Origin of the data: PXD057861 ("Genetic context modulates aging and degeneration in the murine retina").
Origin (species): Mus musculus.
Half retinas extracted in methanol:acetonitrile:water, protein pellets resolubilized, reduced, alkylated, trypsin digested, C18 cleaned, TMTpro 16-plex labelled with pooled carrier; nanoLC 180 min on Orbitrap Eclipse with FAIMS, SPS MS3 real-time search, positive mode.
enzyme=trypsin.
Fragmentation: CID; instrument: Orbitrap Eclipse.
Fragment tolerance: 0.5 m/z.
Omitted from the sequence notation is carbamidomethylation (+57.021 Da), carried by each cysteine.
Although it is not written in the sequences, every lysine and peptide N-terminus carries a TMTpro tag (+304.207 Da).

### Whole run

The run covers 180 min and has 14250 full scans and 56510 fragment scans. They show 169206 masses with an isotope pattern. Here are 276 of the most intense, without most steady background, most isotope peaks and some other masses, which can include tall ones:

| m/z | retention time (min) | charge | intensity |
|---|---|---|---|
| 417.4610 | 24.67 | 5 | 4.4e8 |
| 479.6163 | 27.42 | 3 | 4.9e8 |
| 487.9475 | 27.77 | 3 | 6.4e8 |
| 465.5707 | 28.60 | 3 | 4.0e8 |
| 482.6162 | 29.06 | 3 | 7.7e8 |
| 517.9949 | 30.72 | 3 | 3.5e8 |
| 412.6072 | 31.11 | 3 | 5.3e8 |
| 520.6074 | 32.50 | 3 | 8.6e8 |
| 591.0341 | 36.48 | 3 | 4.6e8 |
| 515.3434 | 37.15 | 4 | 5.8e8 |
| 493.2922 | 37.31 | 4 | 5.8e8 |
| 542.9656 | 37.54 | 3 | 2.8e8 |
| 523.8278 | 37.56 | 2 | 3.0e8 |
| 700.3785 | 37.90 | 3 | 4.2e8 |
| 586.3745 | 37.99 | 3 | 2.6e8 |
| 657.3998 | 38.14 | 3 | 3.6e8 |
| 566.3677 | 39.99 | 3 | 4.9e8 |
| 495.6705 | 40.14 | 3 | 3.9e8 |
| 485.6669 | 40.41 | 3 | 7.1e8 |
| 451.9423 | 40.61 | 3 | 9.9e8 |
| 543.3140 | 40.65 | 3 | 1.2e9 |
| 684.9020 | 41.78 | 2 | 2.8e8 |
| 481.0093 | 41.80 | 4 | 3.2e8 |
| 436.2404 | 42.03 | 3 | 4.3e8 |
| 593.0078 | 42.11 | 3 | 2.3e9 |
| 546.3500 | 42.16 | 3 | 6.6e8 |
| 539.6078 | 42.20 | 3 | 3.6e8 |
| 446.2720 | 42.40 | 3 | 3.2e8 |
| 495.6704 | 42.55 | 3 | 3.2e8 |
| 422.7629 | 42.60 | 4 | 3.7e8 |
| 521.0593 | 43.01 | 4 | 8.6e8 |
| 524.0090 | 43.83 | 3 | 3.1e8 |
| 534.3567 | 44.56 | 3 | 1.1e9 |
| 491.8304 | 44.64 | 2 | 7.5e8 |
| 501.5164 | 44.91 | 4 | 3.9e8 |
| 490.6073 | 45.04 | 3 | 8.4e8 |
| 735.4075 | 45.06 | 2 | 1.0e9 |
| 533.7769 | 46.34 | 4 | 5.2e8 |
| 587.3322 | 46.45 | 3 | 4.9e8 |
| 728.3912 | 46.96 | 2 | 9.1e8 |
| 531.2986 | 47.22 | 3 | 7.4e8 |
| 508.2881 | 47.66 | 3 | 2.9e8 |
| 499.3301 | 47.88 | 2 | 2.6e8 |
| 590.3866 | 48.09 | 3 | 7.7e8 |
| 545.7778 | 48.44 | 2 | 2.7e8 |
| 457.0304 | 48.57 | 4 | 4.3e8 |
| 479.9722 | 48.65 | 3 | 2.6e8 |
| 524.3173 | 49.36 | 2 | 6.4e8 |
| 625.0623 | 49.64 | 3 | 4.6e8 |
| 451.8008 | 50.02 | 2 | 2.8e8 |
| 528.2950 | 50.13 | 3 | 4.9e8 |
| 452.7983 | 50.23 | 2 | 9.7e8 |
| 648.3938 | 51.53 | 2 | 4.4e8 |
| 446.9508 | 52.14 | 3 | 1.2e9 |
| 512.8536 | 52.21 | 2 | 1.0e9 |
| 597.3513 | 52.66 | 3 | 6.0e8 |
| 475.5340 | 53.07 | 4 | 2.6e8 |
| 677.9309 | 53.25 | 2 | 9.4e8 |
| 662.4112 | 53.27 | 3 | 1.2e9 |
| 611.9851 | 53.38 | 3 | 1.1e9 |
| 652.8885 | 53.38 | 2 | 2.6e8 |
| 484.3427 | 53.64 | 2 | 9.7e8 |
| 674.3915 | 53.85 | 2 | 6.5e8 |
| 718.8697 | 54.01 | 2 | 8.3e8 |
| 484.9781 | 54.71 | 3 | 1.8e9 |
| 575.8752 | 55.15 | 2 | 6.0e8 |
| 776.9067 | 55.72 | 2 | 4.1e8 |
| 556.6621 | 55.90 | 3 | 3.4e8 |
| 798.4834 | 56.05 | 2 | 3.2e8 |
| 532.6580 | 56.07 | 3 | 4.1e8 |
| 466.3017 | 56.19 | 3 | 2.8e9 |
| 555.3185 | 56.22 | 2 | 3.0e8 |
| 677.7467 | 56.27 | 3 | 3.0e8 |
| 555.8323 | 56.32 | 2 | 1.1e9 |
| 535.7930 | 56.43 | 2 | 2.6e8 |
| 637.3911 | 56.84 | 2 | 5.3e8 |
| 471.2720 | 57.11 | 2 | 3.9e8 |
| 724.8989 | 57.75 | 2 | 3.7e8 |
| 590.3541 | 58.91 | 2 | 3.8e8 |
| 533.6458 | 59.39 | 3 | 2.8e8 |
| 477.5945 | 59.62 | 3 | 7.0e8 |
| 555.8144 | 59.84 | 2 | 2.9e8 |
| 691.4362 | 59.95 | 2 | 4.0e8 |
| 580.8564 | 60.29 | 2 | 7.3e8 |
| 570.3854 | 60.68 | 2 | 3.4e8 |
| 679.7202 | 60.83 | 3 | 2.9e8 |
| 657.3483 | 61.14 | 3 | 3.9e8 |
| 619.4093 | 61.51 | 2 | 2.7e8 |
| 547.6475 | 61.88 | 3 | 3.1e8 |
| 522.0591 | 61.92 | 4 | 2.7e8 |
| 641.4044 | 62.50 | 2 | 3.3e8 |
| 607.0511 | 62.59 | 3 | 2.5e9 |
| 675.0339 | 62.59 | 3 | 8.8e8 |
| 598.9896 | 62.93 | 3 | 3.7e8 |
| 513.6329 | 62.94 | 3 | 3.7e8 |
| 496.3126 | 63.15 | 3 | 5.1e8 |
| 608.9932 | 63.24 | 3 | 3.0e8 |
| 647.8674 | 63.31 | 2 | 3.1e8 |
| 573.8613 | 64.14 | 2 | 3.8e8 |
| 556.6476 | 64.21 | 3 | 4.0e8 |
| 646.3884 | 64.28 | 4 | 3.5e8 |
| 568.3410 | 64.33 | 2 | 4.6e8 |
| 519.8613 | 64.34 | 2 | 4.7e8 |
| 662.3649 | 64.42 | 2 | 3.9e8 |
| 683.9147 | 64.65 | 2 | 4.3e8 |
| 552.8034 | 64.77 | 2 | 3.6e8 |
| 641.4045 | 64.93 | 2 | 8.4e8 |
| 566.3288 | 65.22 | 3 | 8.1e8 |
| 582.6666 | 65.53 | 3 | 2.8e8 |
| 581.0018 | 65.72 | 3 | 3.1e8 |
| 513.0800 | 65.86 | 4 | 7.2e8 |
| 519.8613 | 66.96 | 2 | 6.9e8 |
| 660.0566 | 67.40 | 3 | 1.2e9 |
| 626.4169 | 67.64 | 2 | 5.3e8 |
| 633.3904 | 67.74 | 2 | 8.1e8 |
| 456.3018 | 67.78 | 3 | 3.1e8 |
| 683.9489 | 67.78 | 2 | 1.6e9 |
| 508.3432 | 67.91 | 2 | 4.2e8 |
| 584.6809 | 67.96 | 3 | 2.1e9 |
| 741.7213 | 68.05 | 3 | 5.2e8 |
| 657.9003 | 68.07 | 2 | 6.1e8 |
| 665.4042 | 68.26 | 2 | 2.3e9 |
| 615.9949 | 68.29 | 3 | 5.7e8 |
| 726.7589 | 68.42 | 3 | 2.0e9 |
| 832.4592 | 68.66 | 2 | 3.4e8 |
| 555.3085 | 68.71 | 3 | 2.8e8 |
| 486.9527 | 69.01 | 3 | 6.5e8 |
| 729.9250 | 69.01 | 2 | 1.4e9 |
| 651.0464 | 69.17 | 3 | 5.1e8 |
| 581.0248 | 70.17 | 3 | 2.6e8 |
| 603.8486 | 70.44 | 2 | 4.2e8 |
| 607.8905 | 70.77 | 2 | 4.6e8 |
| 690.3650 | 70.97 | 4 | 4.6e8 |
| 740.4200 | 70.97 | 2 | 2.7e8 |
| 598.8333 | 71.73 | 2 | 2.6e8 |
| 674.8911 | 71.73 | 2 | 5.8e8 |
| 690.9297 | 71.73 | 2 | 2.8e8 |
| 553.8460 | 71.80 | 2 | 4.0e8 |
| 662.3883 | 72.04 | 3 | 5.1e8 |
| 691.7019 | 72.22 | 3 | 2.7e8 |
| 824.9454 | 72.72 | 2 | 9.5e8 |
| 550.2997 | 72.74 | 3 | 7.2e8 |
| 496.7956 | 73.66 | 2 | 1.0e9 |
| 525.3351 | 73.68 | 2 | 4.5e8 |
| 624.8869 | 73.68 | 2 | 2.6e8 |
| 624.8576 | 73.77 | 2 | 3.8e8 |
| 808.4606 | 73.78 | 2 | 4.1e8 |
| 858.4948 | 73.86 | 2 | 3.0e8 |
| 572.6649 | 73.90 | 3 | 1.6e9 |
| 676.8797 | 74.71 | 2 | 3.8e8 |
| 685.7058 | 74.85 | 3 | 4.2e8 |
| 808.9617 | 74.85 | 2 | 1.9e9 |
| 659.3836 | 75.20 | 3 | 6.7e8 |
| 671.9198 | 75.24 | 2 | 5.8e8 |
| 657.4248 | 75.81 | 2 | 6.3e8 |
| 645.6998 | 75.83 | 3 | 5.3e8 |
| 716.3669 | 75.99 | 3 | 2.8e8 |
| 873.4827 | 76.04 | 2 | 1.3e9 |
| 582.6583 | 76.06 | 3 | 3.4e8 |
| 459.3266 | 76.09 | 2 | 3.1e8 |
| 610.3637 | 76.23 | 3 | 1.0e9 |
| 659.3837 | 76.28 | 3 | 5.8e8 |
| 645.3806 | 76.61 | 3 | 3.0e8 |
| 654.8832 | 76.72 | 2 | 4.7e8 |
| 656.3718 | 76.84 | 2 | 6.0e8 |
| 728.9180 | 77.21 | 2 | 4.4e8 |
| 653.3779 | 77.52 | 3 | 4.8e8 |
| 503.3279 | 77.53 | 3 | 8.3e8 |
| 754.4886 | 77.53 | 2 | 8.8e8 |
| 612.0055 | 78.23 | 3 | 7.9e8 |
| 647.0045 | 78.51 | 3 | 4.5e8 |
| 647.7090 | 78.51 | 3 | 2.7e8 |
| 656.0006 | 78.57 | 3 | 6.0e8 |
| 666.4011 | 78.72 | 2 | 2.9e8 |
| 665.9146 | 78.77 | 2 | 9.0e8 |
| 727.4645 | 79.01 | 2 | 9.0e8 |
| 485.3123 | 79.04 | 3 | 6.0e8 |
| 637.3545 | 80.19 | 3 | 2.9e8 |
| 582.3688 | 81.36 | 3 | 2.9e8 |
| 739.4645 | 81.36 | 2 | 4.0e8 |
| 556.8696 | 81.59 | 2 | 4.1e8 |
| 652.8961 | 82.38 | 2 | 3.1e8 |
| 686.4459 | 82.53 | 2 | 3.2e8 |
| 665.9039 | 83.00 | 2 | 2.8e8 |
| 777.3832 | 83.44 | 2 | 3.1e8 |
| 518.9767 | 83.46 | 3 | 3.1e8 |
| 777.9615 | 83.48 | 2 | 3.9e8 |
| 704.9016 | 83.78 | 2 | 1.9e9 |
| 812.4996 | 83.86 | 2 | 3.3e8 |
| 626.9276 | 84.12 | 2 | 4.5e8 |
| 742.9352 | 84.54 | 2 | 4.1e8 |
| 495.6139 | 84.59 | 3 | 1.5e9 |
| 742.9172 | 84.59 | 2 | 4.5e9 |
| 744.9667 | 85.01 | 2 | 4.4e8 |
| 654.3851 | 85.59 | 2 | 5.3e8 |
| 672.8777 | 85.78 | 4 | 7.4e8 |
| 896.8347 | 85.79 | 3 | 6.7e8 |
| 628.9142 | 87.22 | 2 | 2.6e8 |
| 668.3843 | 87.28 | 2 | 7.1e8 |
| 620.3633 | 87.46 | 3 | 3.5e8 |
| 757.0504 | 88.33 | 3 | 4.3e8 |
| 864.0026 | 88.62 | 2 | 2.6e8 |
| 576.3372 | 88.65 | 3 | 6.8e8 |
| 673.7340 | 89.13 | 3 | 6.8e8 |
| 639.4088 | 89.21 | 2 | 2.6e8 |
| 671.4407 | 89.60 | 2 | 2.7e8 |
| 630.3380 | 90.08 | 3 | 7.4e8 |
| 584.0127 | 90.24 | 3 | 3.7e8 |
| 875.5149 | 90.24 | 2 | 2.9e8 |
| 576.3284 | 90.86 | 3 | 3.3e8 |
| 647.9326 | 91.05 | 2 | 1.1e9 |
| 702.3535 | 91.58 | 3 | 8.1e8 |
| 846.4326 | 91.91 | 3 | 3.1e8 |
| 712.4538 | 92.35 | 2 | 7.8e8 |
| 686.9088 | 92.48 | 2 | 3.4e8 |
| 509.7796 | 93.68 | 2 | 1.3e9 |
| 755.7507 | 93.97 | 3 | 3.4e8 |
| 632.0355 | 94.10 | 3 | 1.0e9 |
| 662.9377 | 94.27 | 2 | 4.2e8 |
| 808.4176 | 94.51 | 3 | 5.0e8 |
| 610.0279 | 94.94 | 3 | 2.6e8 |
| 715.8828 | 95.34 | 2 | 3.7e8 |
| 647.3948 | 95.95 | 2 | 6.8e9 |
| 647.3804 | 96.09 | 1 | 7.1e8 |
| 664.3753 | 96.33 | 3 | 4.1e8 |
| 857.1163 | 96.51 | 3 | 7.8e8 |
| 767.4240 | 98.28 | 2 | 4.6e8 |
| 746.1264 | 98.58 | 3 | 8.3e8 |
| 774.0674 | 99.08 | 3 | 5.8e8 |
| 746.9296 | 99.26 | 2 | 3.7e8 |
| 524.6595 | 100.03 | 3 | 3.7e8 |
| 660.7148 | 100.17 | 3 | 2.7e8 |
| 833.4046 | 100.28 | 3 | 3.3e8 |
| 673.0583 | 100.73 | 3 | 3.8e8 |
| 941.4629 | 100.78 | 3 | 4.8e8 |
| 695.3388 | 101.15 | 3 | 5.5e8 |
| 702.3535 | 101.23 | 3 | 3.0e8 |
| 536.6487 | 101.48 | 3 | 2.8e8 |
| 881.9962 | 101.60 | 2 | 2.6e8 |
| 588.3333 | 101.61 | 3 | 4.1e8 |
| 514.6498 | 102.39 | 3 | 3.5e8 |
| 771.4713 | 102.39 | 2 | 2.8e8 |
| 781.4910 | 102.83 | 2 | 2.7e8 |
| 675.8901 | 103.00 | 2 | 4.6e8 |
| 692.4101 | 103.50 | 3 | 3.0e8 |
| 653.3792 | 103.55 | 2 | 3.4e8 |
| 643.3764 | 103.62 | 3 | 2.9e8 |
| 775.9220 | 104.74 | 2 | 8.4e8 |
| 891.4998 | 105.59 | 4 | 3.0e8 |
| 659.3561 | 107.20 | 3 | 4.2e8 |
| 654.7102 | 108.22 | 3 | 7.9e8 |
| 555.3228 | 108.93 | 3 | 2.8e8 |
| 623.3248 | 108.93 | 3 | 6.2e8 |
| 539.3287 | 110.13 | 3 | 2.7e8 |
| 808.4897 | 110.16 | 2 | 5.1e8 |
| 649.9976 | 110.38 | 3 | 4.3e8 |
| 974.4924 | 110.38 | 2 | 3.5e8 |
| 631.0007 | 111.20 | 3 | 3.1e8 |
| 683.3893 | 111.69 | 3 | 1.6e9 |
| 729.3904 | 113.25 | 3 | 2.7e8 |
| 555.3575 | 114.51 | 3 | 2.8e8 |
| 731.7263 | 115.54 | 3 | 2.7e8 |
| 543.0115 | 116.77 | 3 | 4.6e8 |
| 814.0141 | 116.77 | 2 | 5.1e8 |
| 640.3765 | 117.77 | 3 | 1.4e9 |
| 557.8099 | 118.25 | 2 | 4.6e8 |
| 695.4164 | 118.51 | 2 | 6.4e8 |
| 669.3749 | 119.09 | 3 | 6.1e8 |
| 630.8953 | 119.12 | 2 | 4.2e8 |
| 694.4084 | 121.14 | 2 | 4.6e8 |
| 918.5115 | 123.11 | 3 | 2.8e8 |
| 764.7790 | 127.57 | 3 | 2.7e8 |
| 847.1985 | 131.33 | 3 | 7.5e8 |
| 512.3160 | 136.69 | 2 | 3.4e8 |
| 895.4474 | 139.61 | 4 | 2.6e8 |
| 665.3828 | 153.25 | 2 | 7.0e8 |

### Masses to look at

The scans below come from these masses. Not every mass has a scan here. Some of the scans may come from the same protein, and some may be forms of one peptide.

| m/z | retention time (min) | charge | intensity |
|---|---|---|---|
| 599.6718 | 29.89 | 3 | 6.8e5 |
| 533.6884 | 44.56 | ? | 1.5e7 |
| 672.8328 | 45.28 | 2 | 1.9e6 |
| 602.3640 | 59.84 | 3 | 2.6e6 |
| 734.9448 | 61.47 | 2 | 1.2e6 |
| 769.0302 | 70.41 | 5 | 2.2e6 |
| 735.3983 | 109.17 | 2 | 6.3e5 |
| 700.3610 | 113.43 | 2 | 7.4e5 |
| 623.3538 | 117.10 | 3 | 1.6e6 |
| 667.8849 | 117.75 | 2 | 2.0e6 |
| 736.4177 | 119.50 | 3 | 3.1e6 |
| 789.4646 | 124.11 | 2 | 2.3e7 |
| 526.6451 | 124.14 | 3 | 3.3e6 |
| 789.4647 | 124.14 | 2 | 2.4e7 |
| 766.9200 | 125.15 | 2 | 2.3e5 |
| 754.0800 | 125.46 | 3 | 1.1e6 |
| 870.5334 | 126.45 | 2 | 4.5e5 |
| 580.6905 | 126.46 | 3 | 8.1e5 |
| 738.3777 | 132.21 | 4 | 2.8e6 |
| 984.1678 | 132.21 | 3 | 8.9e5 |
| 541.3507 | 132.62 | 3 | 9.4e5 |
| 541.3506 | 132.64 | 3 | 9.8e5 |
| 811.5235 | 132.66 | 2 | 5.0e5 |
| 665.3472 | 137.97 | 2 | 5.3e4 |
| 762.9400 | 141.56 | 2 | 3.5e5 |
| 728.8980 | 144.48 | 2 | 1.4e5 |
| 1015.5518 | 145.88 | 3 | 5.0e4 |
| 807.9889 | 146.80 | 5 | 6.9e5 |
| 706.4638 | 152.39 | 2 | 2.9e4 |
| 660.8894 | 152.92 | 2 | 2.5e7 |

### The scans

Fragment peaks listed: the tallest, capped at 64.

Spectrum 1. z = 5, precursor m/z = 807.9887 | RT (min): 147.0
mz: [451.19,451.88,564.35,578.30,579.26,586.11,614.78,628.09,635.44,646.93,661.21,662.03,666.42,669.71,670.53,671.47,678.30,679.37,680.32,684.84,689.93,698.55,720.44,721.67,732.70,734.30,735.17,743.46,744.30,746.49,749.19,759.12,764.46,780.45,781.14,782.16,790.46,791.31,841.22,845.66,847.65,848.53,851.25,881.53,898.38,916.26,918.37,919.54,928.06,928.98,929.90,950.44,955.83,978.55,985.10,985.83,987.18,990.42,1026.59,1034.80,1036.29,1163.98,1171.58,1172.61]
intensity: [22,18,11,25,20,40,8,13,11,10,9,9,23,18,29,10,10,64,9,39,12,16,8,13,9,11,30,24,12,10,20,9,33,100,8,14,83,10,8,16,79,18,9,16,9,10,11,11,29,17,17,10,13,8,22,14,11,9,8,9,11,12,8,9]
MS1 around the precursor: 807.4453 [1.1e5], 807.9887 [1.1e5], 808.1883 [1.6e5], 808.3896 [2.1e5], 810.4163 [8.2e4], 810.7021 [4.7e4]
Labelled peaks:
m/z 451.19: y1
m/z 578.30: b3-H2O
m/z 666.42: y3
m/z 684.84: y9 2+
First choice: GFSDEDNTWEPEENLDCPDLIAEFLQSQK isolated at M+1, 50%; alternatively GFSDEDN[Deamidated]TWEPEENLDCPDLIAEFLQSQK, 5%

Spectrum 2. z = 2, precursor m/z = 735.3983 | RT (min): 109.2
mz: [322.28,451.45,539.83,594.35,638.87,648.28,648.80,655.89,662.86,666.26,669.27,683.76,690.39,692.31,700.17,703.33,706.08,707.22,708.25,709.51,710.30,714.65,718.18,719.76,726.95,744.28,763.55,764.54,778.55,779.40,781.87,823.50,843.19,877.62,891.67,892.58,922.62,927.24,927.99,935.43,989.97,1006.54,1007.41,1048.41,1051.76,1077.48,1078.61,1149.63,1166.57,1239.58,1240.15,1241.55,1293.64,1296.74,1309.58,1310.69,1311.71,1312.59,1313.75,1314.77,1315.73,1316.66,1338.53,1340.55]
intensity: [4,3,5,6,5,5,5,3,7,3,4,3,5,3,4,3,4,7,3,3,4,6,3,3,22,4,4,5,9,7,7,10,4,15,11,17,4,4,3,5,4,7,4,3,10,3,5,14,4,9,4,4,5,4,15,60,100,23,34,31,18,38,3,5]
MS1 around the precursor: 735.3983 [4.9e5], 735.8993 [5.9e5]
Labelled peaks:
m/z 322.28: y2
m/z 594.35: b2
m/z 763.55: y6
m/z 778.55: b4
m/z 891.67: b5
First choice: CELALWAFR, 70%

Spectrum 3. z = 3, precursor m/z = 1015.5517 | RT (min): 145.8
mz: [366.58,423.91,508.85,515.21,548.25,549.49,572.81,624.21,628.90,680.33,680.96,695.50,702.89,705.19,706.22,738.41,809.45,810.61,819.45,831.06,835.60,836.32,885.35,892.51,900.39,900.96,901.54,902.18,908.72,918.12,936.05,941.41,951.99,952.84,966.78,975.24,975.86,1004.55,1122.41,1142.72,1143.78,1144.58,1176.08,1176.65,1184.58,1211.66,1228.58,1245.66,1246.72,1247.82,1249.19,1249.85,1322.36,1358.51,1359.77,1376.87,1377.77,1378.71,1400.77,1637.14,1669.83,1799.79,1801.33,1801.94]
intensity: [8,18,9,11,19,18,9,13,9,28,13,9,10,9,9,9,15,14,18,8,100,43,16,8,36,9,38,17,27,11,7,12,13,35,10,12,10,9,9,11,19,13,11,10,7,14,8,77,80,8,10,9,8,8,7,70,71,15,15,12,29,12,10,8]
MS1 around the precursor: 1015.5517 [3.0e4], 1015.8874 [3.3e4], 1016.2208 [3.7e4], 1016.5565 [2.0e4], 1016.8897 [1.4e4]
Labelled peaks:
m/z 548.25: y2
m/z 695.50: y3
m/z 705.19: y10 2+
m/z 900.39: b13 2+
m/z 901.54: b6
m/z 908.72: y13 2+
m/z 951.99: y14 2+
m/z 1142.72: b8
m/z 1176.08: b19 2+
m/z 1211.66: b9-H2O
m/z 1228.58: y9-NH3
m/z 1245.66: y9
m/z 1249.19: b20 2+
m/z 1358.51: b10-H2O
m/z 1359.77: b10-NH3
m/z 1376.87: b10
m/z 1377.77: b10 M+1
m/z 1799.79: b13
First choice: GFSGTFQLSFPYYPSPGVLFPK, 90%

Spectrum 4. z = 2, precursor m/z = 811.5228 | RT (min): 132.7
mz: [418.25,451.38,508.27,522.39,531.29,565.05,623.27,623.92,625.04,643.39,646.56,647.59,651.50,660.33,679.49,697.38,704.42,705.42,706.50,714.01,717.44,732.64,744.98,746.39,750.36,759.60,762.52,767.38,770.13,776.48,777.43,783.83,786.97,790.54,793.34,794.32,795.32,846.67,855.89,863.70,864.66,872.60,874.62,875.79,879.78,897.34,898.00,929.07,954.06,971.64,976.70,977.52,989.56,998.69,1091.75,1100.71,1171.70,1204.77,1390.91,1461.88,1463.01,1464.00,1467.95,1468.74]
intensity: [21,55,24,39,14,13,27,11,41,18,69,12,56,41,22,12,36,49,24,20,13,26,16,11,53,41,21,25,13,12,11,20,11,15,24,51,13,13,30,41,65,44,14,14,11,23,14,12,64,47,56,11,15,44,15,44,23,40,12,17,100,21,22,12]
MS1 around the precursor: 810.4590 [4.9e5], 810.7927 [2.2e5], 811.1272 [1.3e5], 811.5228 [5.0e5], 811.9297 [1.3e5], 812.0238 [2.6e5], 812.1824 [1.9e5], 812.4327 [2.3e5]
Labelled peaks:
m/z 418.25: b1
m/z 451.38: y1
m/z 522.39: y2
m/z 531.29: b2
m/z 646.56: b3
m/z 647.59: b3 M+1
m/z 651.50: y3
m/z 750.36: y4
m/z 759.60: b4
m/z 863.70: y5
m/z 872.60: b5
m/z 971.64: b6
m/z 976.70: y6
m/z 977.52: y6 M+1
m/z 1091.75: y7
m/z 1100.71: b7
m/z 1171.70: b8
m/z 1204.77: y8
First choice: LLDLLVEAK, 99%

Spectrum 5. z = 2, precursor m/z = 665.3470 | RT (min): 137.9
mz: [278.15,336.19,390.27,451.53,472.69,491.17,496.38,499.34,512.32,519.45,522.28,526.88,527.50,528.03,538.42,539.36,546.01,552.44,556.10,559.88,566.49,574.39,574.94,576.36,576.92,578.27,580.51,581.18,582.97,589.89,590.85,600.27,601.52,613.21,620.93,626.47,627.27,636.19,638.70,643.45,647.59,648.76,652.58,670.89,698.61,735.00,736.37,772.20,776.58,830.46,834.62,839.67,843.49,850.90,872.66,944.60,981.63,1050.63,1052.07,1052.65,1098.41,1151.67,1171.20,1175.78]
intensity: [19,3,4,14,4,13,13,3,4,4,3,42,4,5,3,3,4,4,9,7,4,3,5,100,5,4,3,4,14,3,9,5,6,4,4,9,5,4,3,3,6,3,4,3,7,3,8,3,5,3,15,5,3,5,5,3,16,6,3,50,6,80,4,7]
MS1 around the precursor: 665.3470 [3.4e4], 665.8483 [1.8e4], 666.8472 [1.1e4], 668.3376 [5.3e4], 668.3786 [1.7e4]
Labelled peaks:
m/z 278.15: y2
m/z 496.38: y4
m/z 834.62: b5
m/z 981.63: b6
m/z 1052.65: b7
m/z 1151.67: b8
First choice: ILDGMFAVC, 99%

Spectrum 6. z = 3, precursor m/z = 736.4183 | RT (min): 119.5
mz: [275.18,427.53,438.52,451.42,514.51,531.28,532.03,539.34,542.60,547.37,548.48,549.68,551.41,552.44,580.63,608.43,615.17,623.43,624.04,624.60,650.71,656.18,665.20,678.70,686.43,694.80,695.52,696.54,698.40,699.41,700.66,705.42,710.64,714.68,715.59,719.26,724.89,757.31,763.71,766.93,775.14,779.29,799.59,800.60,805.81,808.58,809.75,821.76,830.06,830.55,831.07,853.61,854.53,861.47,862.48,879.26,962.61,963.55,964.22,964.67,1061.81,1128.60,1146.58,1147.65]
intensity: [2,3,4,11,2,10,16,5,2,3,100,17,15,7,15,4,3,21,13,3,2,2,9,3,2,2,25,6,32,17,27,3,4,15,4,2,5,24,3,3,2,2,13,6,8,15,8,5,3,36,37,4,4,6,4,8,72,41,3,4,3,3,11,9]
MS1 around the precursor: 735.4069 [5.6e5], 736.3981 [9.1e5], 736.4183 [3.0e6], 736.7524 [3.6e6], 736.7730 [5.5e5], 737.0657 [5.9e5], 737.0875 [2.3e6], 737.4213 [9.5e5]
Compared with scan 3, the neutral mass is about 837.40 Da lighter. The peaks in common include that scan's y2 and y3. Moved by the same mass, divided by the ion's charge: scan 3's b10 to 539.34 (b2 here), b13 to 962.61 (b5 here), b19 2+ to 757.31 (b11 2+ here), b20 2+ to 830.55 (b12 2+ here).
Labelled peaks:
m/z 451.42: y1
m/z 531.28: y7 2+
m/z 539.34: b2
m/z 548.48: y2
m/z 549.68: y2 M+1
m/z 608.43: a3
m/z 623.43: y9 2+
m/z 695.52: y3
m/z 696.54: y3 M+1
m/z 700.66: b10 2+
m/z 757.31: b11 2+
m/z 799.59: b4
m/z 800.60: b4 M+1
m/z 808.58: y4
m/z 809.75: y4 M+1
m/z 830.55: b12 2+
m/z 879.26: b13 2+
m/z 962.61: b5
m/z 963.55: b5 M+1
m/z 1061.81: y7
m/z 1146.58: b7
m/z 1147.65: b7 M+1
First choice: SFPYYPSPGVLFPK, 99%

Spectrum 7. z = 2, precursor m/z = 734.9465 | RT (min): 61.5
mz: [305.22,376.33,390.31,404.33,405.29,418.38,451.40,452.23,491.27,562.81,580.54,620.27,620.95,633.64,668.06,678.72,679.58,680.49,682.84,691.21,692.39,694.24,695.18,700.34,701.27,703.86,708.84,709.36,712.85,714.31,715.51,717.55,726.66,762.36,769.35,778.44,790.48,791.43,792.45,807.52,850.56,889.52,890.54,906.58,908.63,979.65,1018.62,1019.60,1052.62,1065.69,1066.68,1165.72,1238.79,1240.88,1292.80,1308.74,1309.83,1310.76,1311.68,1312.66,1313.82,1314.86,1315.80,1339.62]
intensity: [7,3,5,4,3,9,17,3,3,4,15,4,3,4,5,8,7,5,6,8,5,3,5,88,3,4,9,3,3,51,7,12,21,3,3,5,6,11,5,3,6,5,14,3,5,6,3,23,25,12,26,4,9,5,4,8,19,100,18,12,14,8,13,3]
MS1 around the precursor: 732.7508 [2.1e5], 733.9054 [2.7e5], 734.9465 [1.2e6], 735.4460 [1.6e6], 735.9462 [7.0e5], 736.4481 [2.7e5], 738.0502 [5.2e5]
Labelled peaks:
m/z 376.33: a1
m/z 404.33: b1
m/z 451.40: y1
m/z 452.23: y1 M+1
m/z 491.27: b2
m/z 580.54: y2
m/z 620.27: b3
m/z 778.44: y4
m/z 790.48: b5
m/z 889.52: b6
m/z 1018.62: b7
m/z 1065.69: y7
First choice: VSEAVVEK, 90%

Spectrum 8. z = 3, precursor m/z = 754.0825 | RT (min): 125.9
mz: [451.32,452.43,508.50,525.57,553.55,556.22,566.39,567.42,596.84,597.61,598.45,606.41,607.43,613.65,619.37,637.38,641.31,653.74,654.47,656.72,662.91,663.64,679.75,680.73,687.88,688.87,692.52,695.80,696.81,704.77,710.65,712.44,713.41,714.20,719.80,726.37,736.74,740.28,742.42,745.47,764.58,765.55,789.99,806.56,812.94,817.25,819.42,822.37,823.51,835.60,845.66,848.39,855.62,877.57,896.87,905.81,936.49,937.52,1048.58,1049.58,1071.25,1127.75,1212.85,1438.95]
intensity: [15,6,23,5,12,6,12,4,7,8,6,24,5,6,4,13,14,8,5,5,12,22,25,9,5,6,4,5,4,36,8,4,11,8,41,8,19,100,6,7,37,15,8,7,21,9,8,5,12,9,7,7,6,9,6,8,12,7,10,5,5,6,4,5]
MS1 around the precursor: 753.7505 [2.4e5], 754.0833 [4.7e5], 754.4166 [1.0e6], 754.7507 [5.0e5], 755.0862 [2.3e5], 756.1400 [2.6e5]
Labelled peaks:
m/z 525.57: y10 2+
m/z 553.55: y5
m/z 662.91: b8 2+
m/z 704.77: b9-H2O 2+
m/z 713.41: b9 2+
m/z 740.28: b10-H2O 2+
m/z 764.58: y7
m/z 765.55: y7 M+1
m/z 835.60: y8
m/z 845.66: b12-H2O 2+
m/z 936.49: y9
m/z 937.52: y9 M+1
m/z 1048.58: b6
m/z 1212.85: y11
First choice: LLECLDYLTAPNPPAIR, 90%

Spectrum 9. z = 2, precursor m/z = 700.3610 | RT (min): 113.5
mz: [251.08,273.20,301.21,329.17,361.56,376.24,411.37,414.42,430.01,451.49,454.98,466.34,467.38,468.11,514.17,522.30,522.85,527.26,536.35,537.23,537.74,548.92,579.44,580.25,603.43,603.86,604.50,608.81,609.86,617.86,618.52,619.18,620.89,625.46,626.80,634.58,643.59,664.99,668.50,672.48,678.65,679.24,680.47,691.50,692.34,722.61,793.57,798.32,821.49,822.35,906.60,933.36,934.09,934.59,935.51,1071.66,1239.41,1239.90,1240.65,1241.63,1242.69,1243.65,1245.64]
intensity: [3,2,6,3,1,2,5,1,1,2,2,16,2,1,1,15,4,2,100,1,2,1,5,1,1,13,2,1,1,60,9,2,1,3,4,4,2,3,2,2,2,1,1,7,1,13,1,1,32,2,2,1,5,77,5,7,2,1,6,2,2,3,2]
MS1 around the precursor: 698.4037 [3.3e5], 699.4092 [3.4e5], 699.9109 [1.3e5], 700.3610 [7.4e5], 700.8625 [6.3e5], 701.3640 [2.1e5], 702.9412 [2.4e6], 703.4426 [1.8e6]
Labelled peaks:
m/z 329.17: y2
m/z 376.24: b1
m/z 466.34: y3
m/z 467.38: y3 M+1
m/z 536.35: b2
m/z 537.23: b2 M+1
m/z 579.44: y4
m/z 580.25: y4 M+1
m/z 617.86: b7 2+
m/z 691.50: p-H2O 2+
m/z 722.61: b3
m/z 821.49: b4
m/z 822.35: b4 M+1
m/z 906.60: a5
m/z 934.59: b5
m/z 935.51: b5 M+1
m/z 1071.66: b6
First choice: ACWVLHYF, 99%

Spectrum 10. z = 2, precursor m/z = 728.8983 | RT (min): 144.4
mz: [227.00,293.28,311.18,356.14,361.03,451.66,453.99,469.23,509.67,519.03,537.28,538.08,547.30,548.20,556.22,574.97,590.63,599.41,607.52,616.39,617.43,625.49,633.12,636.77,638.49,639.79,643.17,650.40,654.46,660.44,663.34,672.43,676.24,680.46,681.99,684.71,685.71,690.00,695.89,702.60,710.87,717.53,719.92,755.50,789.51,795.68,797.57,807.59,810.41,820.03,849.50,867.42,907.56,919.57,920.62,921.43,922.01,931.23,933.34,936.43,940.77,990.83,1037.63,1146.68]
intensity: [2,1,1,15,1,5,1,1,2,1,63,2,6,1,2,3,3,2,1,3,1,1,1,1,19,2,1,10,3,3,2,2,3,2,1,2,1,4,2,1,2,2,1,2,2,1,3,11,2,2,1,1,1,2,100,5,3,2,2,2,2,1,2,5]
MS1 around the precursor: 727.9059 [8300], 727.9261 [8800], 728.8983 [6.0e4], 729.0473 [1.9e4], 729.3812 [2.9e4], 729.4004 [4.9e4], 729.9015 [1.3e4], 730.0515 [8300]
Labelled peaks:
m/z 537.28: y4
m/z 538.08: y4 M+1
m/z 547.30: b2
m/z 548.20: b2 M+1
m/z 650.40: y5
m/z 660.44: b3
m/z 807.59: b4
m/z 920.62: b5
m/z 921.43: b5 M+1
m/z 1146.68: b7
First choice: LELFLPEEY, 99%

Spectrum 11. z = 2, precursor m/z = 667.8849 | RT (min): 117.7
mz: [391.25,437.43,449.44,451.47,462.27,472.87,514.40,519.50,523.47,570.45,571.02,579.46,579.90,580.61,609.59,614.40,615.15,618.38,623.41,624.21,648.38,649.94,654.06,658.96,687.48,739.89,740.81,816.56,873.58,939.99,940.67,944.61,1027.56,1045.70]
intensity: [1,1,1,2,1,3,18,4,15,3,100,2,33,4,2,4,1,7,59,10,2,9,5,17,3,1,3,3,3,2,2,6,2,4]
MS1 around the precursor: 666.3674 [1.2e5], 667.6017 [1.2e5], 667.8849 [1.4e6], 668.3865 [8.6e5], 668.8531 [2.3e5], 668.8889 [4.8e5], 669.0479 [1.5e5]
Labelled peaks:
m/z 391.25: y4
m/z 519.50: b2
m/z 658.96: p-H2O 2+
m/z 687.48: b4
m/z 816.56: y8
m/z 873.58: b5
m/z 944.61: b6
m/z 1045.70: b7
First choice: TIPAWATLSA, 90%

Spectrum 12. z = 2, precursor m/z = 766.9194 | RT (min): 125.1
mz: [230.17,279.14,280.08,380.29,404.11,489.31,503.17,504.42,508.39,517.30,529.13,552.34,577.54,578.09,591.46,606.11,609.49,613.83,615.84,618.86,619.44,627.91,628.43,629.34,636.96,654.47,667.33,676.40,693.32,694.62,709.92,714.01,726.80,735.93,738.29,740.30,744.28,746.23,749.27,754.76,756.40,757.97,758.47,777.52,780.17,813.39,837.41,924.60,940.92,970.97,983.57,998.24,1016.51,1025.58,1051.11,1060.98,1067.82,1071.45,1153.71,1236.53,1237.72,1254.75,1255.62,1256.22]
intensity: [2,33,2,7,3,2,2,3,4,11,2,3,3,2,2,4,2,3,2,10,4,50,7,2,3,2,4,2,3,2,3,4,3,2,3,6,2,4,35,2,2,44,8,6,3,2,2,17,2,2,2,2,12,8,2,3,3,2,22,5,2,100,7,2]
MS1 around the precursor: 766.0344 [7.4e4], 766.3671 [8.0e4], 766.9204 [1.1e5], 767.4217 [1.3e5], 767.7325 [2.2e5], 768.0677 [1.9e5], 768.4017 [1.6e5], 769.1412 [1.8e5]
Labelled peaks:
m/z 279.14: y2
m/z 380.29: y3
m/z 489.31: a2
m/z 508.39: y4
m/z 517.30: b2
m/z 738.29: y6-H2O
m/z 756.40: y6
m/z 757.97: p-H2O 2+
m/z 777.52: b4
m/z 924.60: b5
m/z 1016.51: y8
m/z 1025.58: b6
m/z 1153.71: b7
m/z 1254.75: b8
m/z 1255.62: b8 M+1
First choice: VIPYFTQTPY, 99%

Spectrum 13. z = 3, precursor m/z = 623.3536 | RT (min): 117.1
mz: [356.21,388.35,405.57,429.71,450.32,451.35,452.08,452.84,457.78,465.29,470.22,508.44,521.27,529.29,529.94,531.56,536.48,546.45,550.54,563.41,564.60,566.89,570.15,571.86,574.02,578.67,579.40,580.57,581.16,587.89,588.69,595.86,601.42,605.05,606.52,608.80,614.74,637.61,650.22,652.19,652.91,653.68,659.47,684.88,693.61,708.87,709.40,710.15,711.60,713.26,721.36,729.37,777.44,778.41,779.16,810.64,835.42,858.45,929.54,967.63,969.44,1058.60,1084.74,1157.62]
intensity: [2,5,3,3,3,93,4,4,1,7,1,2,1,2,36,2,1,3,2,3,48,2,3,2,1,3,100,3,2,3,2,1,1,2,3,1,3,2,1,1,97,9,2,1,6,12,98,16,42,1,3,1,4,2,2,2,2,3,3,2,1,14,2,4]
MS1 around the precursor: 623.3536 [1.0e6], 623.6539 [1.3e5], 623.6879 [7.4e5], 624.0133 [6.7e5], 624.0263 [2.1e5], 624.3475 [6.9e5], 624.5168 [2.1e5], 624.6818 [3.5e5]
Labelled peaks:
m/z 451.35: y1
m/z 465.29: b5 2+
m/z 529.94: b6 2+
m/z 546.45: y2-H2O
m/z 564.60: y2
m/z 579.40: y7 2+ or b7 2+
m/z 652.91: b8 2+
m/z 709.40: b9 2+
m/z 711.60: y3
m/z 858.45: b4
m/z 929.54: b5
m/z 1058.60: b6
m/z 1157.62: b7
First choice: YNEFAEVFLK, 99%

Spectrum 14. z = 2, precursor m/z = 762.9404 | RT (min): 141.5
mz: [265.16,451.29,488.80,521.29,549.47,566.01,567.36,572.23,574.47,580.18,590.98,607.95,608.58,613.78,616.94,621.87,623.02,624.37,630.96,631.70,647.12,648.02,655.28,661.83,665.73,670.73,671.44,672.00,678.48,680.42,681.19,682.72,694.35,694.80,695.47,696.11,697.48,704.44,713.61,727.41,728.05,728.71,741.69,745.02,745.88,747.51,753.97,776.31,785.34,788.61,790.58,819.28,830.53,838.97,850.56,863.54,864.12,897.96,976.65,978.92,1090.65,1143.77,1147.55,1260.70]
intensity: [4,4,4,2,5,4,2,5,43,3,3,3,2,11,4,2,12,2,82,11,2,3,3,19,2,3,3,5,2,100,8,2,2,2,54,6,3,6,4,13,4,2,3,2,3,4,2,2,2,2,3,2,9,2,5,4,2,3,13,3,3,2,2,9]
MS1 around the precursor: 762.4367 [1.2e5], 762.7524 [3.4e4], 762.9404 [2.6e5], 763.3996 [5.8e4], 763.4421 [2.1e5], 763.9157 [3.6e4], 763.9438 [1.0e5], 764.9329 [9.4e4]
Labelled peaks:
m/z 265.16: y2
m/z 549.47: y5
m/z 678.48: b3-NH3
m/z 695.47: b3
m/z 830.53: y8
m/z 863.54: b5
m/z 976.65: b6
m/z 1090.65: b7
m/z 1147.55: b8
m/z 1260.70: b9
First choice: NYLPAINGIVF, 85%

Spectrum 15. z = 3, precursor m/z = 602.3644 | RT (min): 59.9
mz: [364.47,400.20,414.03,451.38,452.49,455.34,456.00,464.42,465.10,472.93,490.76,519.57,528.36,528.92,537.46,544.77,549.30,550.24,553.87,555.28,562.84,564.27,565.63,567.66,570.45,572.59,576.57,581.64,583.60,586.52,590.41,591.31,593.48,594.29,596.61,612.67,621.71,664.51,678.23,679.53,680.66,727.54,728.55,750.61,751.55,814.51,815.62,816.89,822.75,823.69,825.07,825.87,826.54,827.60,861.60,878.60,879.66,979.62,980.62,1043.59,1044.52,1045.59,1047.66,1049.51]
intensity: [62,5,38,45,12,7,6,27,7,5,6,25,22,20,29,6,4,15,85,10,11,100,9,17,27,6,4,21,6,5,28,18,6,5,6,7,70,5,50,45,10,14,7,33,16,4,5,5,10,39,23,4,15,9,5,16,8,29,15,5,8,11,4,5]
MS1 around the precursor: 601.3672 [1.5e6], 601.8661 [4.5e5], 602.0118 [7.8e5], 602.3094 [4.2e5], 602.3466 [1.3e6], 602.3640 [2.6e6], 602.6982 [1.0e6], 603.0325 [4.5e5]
Labelled peaks:
m/z 364.47: b4 2+
m/z 414.03: b5 2+
m/z 451.38: y1
m/z 452.49: y1 M+1
m/z 455.34: b6-H2O 2+
m/z 464.42: b6 2+
m/z 519.57: b7-H2O 2+
m/z 528.36: b7 2+
m/z 564.27: b8 2+ or y2
m/z 590.41: b3
m/z 621.71: b9 2+
m/z 678.23: b10 2+
m/z 679.53: y3
m/z 680.66: y3 M+1
m/z 727.54: b4
m/z 728.55: b4 M+1
m/z 750.61: y4
m/z 751.55: y4 M+1
m/z 826.54: b5
m/z 827.60: b5 M+1
m/z 861.60: y5-NH3
m/z 878.60: y5
m/z 879.66: y5 M+1
m/z 979.62: y6
m/z 980.62: y6 M+1
First choice: TALHVTQADLK, 99%

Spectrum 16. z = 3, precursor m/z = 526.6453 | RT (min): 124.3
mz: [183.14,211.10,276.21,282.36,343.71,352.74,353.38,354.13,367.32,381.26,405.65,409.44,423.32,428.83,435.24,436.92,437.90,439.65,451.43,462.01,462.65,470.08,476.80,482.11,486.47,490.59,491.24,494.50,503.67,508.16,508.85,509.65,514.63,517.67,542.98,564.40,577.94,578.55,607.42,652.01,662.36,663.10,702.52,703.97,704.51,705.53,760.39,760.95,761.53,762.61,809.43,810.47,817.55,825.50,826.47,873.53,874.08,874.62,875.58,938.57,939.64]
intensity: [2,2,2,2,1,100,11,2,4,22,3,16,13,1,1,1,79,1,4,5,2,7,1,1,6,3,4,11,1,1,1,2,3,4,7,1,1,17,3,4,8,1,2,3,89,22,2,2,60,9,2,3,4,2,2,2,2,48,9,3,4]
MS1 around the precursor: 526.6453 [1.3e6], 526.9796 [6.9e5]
Labelled peaks:
m/z 352.74: y6 2+
m/z 381.26: b4 2+
m/z 409.44: y7 2+
m/z 423.32: y3
m/z 437.90: b5 2+
m/z 486.47: b6 2+
m/z 494.50: y4
m/z 542.98: b7 2+
m/z 578.55: b8 2+
m/z 607.42: y5
m/z 652.01: b9 2+
m/z 662.36: b3
m/z 702.52: b10 2+
m/z 704.51: y6
m/z 705.53: y6 M+1
m/z 761.53: b4
m/z 762.61: b4 M+1
m/z 817.55: y7
m/z 874.62: b5
m/z 875.58: b5 M+1
First choice: LEDVLPLAFTR, 99%

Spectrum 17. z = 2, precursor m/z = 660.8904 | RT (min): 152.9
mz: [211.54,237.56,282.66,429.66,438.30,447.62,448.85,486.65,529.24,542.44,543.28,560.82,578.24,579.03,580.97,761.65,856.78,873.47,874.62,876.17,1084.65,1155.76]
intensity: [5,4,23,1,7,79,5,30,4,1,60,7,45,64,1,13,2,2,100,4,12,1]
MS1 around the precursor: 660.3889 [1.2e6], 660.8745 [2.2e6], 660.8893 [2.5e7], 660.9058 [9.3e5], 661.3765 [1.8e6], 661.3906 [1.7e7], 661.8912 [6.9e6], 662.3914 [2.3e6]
Relative to scan 16, this peptide measures about 257.15 Da lighter. Shared peaks include scan 16's b4 and b5. Shifted by that mass: that scan's y4 to 237.56 (y2 here), y6 to 447.62 (y4 here).
Labelled peaks:
m/z 237.56: y2
m/z 447.62: y4
m/z 761.65: b4
m/z 856.78: b5-H2O
m/z 874.62: b5
m/z 1084.65: b7
m/z 1155.76: b8
First choice: LEDVLPLAF, 99%

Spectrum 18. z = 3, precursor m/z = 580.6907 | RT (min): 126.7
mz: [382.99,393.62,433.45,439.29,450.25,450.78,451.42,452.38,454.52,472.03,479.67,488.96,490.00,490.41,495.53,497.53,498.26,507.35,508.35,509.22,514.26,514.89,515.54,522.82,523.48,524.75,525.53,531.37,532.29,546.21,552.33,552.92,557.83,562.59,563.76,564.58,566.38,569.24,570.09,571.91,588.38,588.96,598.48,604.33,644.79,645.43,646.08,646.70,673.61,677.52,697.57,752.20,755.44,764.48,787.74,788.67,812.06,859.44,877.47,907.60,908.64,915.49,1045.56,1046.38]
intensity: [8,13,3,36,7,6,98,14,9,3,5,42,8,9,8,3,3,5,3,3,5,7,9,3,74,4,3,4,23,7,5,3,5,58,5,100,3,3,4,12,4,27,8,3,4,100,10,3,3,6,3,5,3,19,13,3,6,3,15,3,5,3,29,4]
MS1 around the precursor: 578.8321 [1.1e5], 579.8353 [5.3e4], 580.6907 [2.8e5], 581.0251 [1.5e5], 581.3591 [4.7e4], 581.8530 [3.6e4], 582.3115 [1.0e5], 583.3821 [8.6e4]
Labelled peaks:
m/z 439.29: b5 2+
m/z 451.42: y1
m/z 452.38: y1 M+1
m/z 488.96: y6 2+ or b6 2+
m/z 523.48: b7-H2O 2+
m/z 532.29: b7 2+
m/z 564.58: y2
m/z 588.96: b8 2+
m/z 604.33: b3
m/z 645.43: b9 2+
m/z 677.52: y3
m/z 764.48: b4 or y4
m/z 877.47: b5
m/z 1045.56: b7-H2O
m/z 1046.38: b7-H2O M+1
First choice: GLECLVSILK, 99%

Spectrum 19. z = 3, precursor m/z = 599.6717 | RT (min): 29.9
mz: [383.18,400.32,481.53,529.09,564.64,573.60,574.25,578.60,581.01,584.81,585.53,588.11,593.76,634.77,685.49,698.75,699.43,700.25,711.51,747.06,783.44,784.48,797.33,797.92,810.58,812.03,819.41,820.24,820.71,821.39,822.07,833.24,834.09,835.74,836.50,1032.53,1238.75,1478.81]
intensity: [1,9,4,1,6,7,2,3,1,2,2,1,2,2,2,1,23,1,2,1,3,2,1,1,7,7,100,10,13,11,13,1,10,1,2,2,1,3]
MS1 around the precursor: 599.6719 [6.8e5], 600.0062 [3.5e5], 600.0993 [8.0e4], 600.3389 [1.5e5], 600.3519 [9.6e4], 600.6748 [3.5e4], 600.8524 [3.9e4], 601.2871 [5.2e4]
Labelled peaks:
m/z 400.32: y3
m/z 481.53: y5 2+
m/z 699.43: b7 2+
m/z 812.03: b9 2+
m/z 836.50: b5
First choice: ATETEKEPQR, 99%

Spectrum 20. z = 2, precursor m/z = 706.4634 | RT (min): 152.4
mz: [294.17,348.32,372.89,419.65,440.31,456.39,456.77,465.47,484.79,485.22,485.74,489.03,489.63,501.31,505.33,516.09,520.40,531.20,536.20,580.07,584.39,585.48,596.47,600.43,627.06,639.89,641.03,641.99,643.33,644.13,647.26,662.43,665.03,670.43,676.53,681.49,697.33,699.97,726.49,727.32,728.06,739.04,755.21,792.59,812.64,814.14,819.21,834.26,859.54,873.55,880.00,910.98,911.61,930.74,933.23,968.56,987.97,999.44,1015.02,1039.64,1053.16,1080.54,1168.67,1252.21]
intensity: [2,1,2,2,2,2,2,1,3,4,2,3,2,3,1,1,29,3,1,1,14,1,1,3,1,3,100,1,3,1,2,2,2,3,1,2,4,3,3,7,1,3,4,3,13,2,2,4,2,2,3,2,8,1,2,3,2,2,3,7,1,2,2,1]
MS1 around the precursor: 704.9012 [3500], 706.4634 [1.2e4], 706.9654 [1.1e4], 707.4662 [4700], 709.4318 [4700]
Labelled peaks:
m/z 501.31: y5
m/z 600.43: y6
m/z 812.64: b5
m/z 911.61: b6
m/z 968.56: b7
m/z 1039.64: b8
First choice: ALPLIVGAQLI, 90%

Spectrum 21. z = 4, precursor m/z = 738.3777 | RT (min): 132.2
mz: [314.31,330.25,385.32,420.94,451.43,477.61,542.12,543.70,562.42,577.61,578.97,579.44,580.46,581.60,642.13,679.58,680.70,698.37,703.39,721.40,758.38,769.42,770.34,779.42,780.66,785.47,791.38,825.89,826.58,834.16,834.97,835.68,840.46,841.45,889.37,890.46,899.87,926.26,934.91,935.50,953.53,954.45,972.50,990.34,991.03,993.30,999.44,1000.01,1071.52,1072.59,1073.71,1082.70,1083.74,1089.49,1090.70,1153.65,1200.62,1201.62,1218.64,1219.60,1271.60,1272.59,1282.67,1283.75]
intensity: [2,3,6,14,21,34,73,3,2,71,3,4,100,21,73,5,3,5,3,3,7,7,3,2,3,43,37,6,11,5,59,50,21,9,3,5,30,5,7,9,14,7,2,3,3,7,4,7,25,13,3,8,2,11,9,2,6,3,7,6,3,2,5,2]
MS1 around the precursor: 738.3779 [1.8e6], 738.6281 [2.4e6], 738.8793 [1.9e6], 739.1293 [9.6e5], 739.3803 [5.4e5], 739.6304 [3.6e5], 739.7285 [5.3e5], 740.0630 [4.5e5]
Labelled peaks:
m/z 420.94: b5 2+
m/z 451.43: y1
m/z 477.61: b6 2+
m/z 542.12: b7 2+
m/z 562.42: y2-H2O
m/z 577.61: b8 2+
m/z 580.46: y2
m/z 581.60: y2 M+1
m/z 642.13: b9 2+
m/z 679.58: y3
m/z 698.37: b3
m/z 769.42: b4
m/z 770.34: b4 M+1
m/z 780.66: y4
m/z 834.97: y12 2+
m/z 840.46: b5
m/z 841.45: b5 M+1
m/z 899.87: y13 2+
m/z 953.53: b6
m/z 954.45: b6 M+1
m/z 993.30: b15 2+
m/z 1153.65: b8
m/z 1282.67: b9
m/z 1283.75: b9 M+1
First choice: DFMAALEAEPYDDIVGETVEK, 99%

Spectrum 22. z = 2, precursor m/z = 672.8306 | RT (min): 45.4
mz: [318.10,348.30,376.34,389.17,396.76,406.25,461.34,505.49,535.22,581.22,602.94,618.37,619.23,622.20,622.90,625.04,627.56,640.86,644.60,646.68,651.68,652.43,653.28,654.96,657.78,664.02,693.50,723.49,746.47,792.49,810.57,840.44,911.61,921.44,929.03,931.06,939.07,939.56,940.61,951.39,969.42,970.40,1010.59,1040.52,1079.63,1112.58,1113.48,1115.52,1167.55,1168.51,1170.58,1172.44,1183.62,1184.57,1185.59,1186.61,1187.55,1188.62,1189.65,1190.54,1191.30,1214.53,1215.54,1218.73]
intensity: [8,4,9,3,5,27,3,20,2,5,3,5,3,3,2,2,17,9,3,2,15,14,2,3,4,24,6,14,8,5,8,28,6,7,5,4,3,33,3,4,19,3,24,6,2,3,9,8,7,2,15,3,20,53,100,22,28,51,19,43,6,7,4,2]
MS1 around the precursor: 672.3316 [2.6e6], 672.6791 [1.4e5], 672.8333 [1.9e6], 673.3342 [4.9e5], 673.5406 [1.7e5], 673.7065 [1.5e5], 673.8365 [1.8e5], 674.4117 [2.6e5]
Labelled peaks:
m/z 318.10: y2-NH3
m/z 348.30: a1
m/z 376.34: b1
m/z 389.17: y3-NH3
m/z 406.25: y3
m/z 505.49: b2
m/z 535.22: y4
m/z 652.43: b3
m/z 653.28: b3 M+1
m/z 664.02: p-H2O 2+
m/z 693.50: y6
m/z 723.49: b4
m/z 792.49: b5-H2O
m/z 810.57: b5
m/z 840.44: y7
m/z 921.44: b6-H2O
m/z 939.56: b6
m/z 940.61: b6 M+1
m/z 951.39: y8-H2O
m/z 969.42: y8
m/z 970.40: y8 M+1
m/z 1010.59: b7
m/z 1170.58: b8
First choice: AEFASEACR, 99%

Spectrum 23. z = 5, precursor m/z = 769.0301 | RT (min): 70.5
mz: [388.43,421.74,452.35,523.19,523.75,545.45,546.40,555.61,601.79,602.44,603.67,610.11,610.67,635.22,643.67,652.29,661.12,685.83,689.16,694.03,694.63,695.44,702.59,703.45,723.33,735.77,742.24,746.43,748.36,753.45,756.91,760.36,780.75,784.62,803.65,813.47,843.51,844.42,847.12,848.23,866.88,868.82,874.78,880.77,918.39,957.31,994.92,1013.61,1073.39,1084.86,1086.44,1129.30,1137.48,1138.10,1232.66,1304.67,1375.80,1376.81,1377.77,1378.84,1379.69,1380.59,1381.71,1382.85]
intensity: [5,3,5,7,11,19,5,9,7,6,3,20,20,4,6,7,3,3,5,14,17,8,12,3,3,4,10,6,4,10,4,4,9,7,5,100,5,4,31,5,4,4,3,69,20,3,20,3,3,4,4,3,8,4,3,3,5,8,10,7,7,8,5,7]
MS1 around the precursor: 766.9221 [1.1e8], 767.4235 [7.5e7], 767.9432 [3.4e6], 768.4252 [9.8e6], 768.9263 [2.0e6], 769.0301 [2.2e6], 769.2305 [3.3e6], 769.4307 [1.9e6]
Labelled peaks:
m/z 545.45: b9 2+
m/z 555.61: y4 2+
m/z 694.03: b12-H2O 2+
m/z 702.59: b5
m/z 703.45: b5 M+1
m/z 780.75: y13-H3PO4 3+ or y12 3+
m/z 803.65: b6
m/z 813.47: y13 3+
m/z 847.12: y14 3+
m/z 880.77: y15 3+
m/z 918.39: y16 3+
m/z 994.92: y18 3+
m/z 1137.48: b17 2+
m/z 1376.81: y16 2+
First choice: AAVGVTGNDITTPPNKEPPPS[Phospho]PEKK, 85%

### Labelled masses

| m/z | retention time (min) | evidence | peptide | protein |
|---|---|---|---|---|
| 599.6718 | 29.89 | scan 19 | ATETEKEPQR | Kif1a |
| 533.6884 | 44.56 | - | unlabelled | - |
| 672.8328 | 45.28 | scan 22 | AEFASEACR | Selenof |
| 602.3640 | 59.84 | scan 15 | TALHVTQADLK | a variant or close relative of Rhot1 |
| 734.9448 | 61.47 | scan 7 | VSEAVVEK | Hspg2 |
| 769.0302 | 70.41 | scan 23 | AAVGVTGNDITTPPNKEPPPS[Phospho]PEKK | Map4 |
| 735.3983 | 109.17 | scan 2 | CELALWAFR (uncertain) | Kif1a, if the peptide is right |
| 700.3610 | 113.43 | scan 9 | ACWVLHYF | Ipo7 |
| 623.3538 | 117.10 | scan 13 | YNEFAEVFLK | Ipo7 |
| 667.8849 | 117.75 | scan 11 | TIPAWATLSA | Hp1bp3 |
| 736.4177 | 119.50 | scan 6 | SFPYYPSPGVLFPK | Hp1bp3 |
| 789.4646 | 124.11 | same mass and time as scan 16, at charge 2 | LEDVLPLAFTR | Hp1bp3 |
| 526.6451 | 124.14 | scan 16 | LEDVLPLAFTR | Hp1bp3 |
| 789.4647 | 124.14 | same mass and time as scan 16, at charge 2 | LEDVLPLAFTR | Hp1bp3 |
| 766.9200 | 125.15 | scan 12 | VIPYFTQTPY | Hspg2 |
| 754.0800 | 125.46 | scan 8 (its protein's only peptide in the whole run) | LLECLDYLTAPNPPAIR | Mid1 (rests on one peptide) |
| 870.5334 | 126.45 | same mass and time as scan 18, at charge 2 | GLECLVSILK | Arfgef2 (or a close relative) |
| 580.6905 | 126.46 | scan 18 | GLECLVSILK | Arfgef2 (or a close relative) |
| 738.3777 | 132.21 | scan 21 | DFMAALEAEPYDDIVGETVEK | Map4 |
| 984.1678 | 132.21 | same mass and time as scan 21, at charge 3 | DFMAALEAEPYDDIVGETVEK | Map4 |
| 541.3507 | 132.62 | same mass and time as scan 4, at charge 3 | LLDLLVEAK | Ddx3x (or a close relative) |
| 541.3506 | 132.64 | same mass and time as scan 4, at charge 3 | LLDLLVEAK | Ddx3x (or a close relative) |
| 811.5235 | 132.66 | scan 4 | LLDLLVEAK | Ddx3x (or a close relative) |
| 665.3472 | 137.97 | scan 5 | ILDGMFAVC | Hars1 |
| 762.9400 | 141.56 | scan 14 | NYLPAINGIVF | Sar1a (or a close relative) |
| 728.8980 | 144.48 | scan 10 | LELFLPEEY | Ube2n |
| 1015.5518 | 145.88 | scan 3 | GFSGTFQLSFPYYPSPGVLFPK | Hp1bp3 |
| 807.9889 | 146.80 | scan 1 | GFSDEDNTWEPEENLDCPDLIAEFLQSQK isolated at M+1 (uncertain) | Cbx1, if the peptide is right |
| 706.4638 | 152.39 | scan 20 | ALPLIVGAQLI | Hp1bp3 |
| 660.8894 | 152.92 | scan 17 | LEDVLPLAF | Hp1bp3 |

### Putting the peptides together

- Scans 3, 6, 11, 16, 17 and 20: 6 peptides of Heterochromatin protein 1-binding protein 3 (Hp1bp3, Q3TEA8). These scans cover residues 15-25, 134-143, 259-269 and 404-425 of its 554 residues.
- Scans 7 and 12: 2 peptides of Basement membrane-specific heparan sulfate proteoglycan core protein (Hspg2, Q05793). These scans cover residues 111-118 and 2983-2992 of its 3707 residues.
- Scans 9 and 13: 2 peptides of Importin-7 (Ipo7, Q9EPL8). These scans cover residues 285-294 and 476-483 of its 1038 residues.
- Scans 21 and 23: 2 peptides of Microtubule-associated protein 4 (Map4, P27546). These scans cover residues 24-44 and 647-671 of its 1125 residues.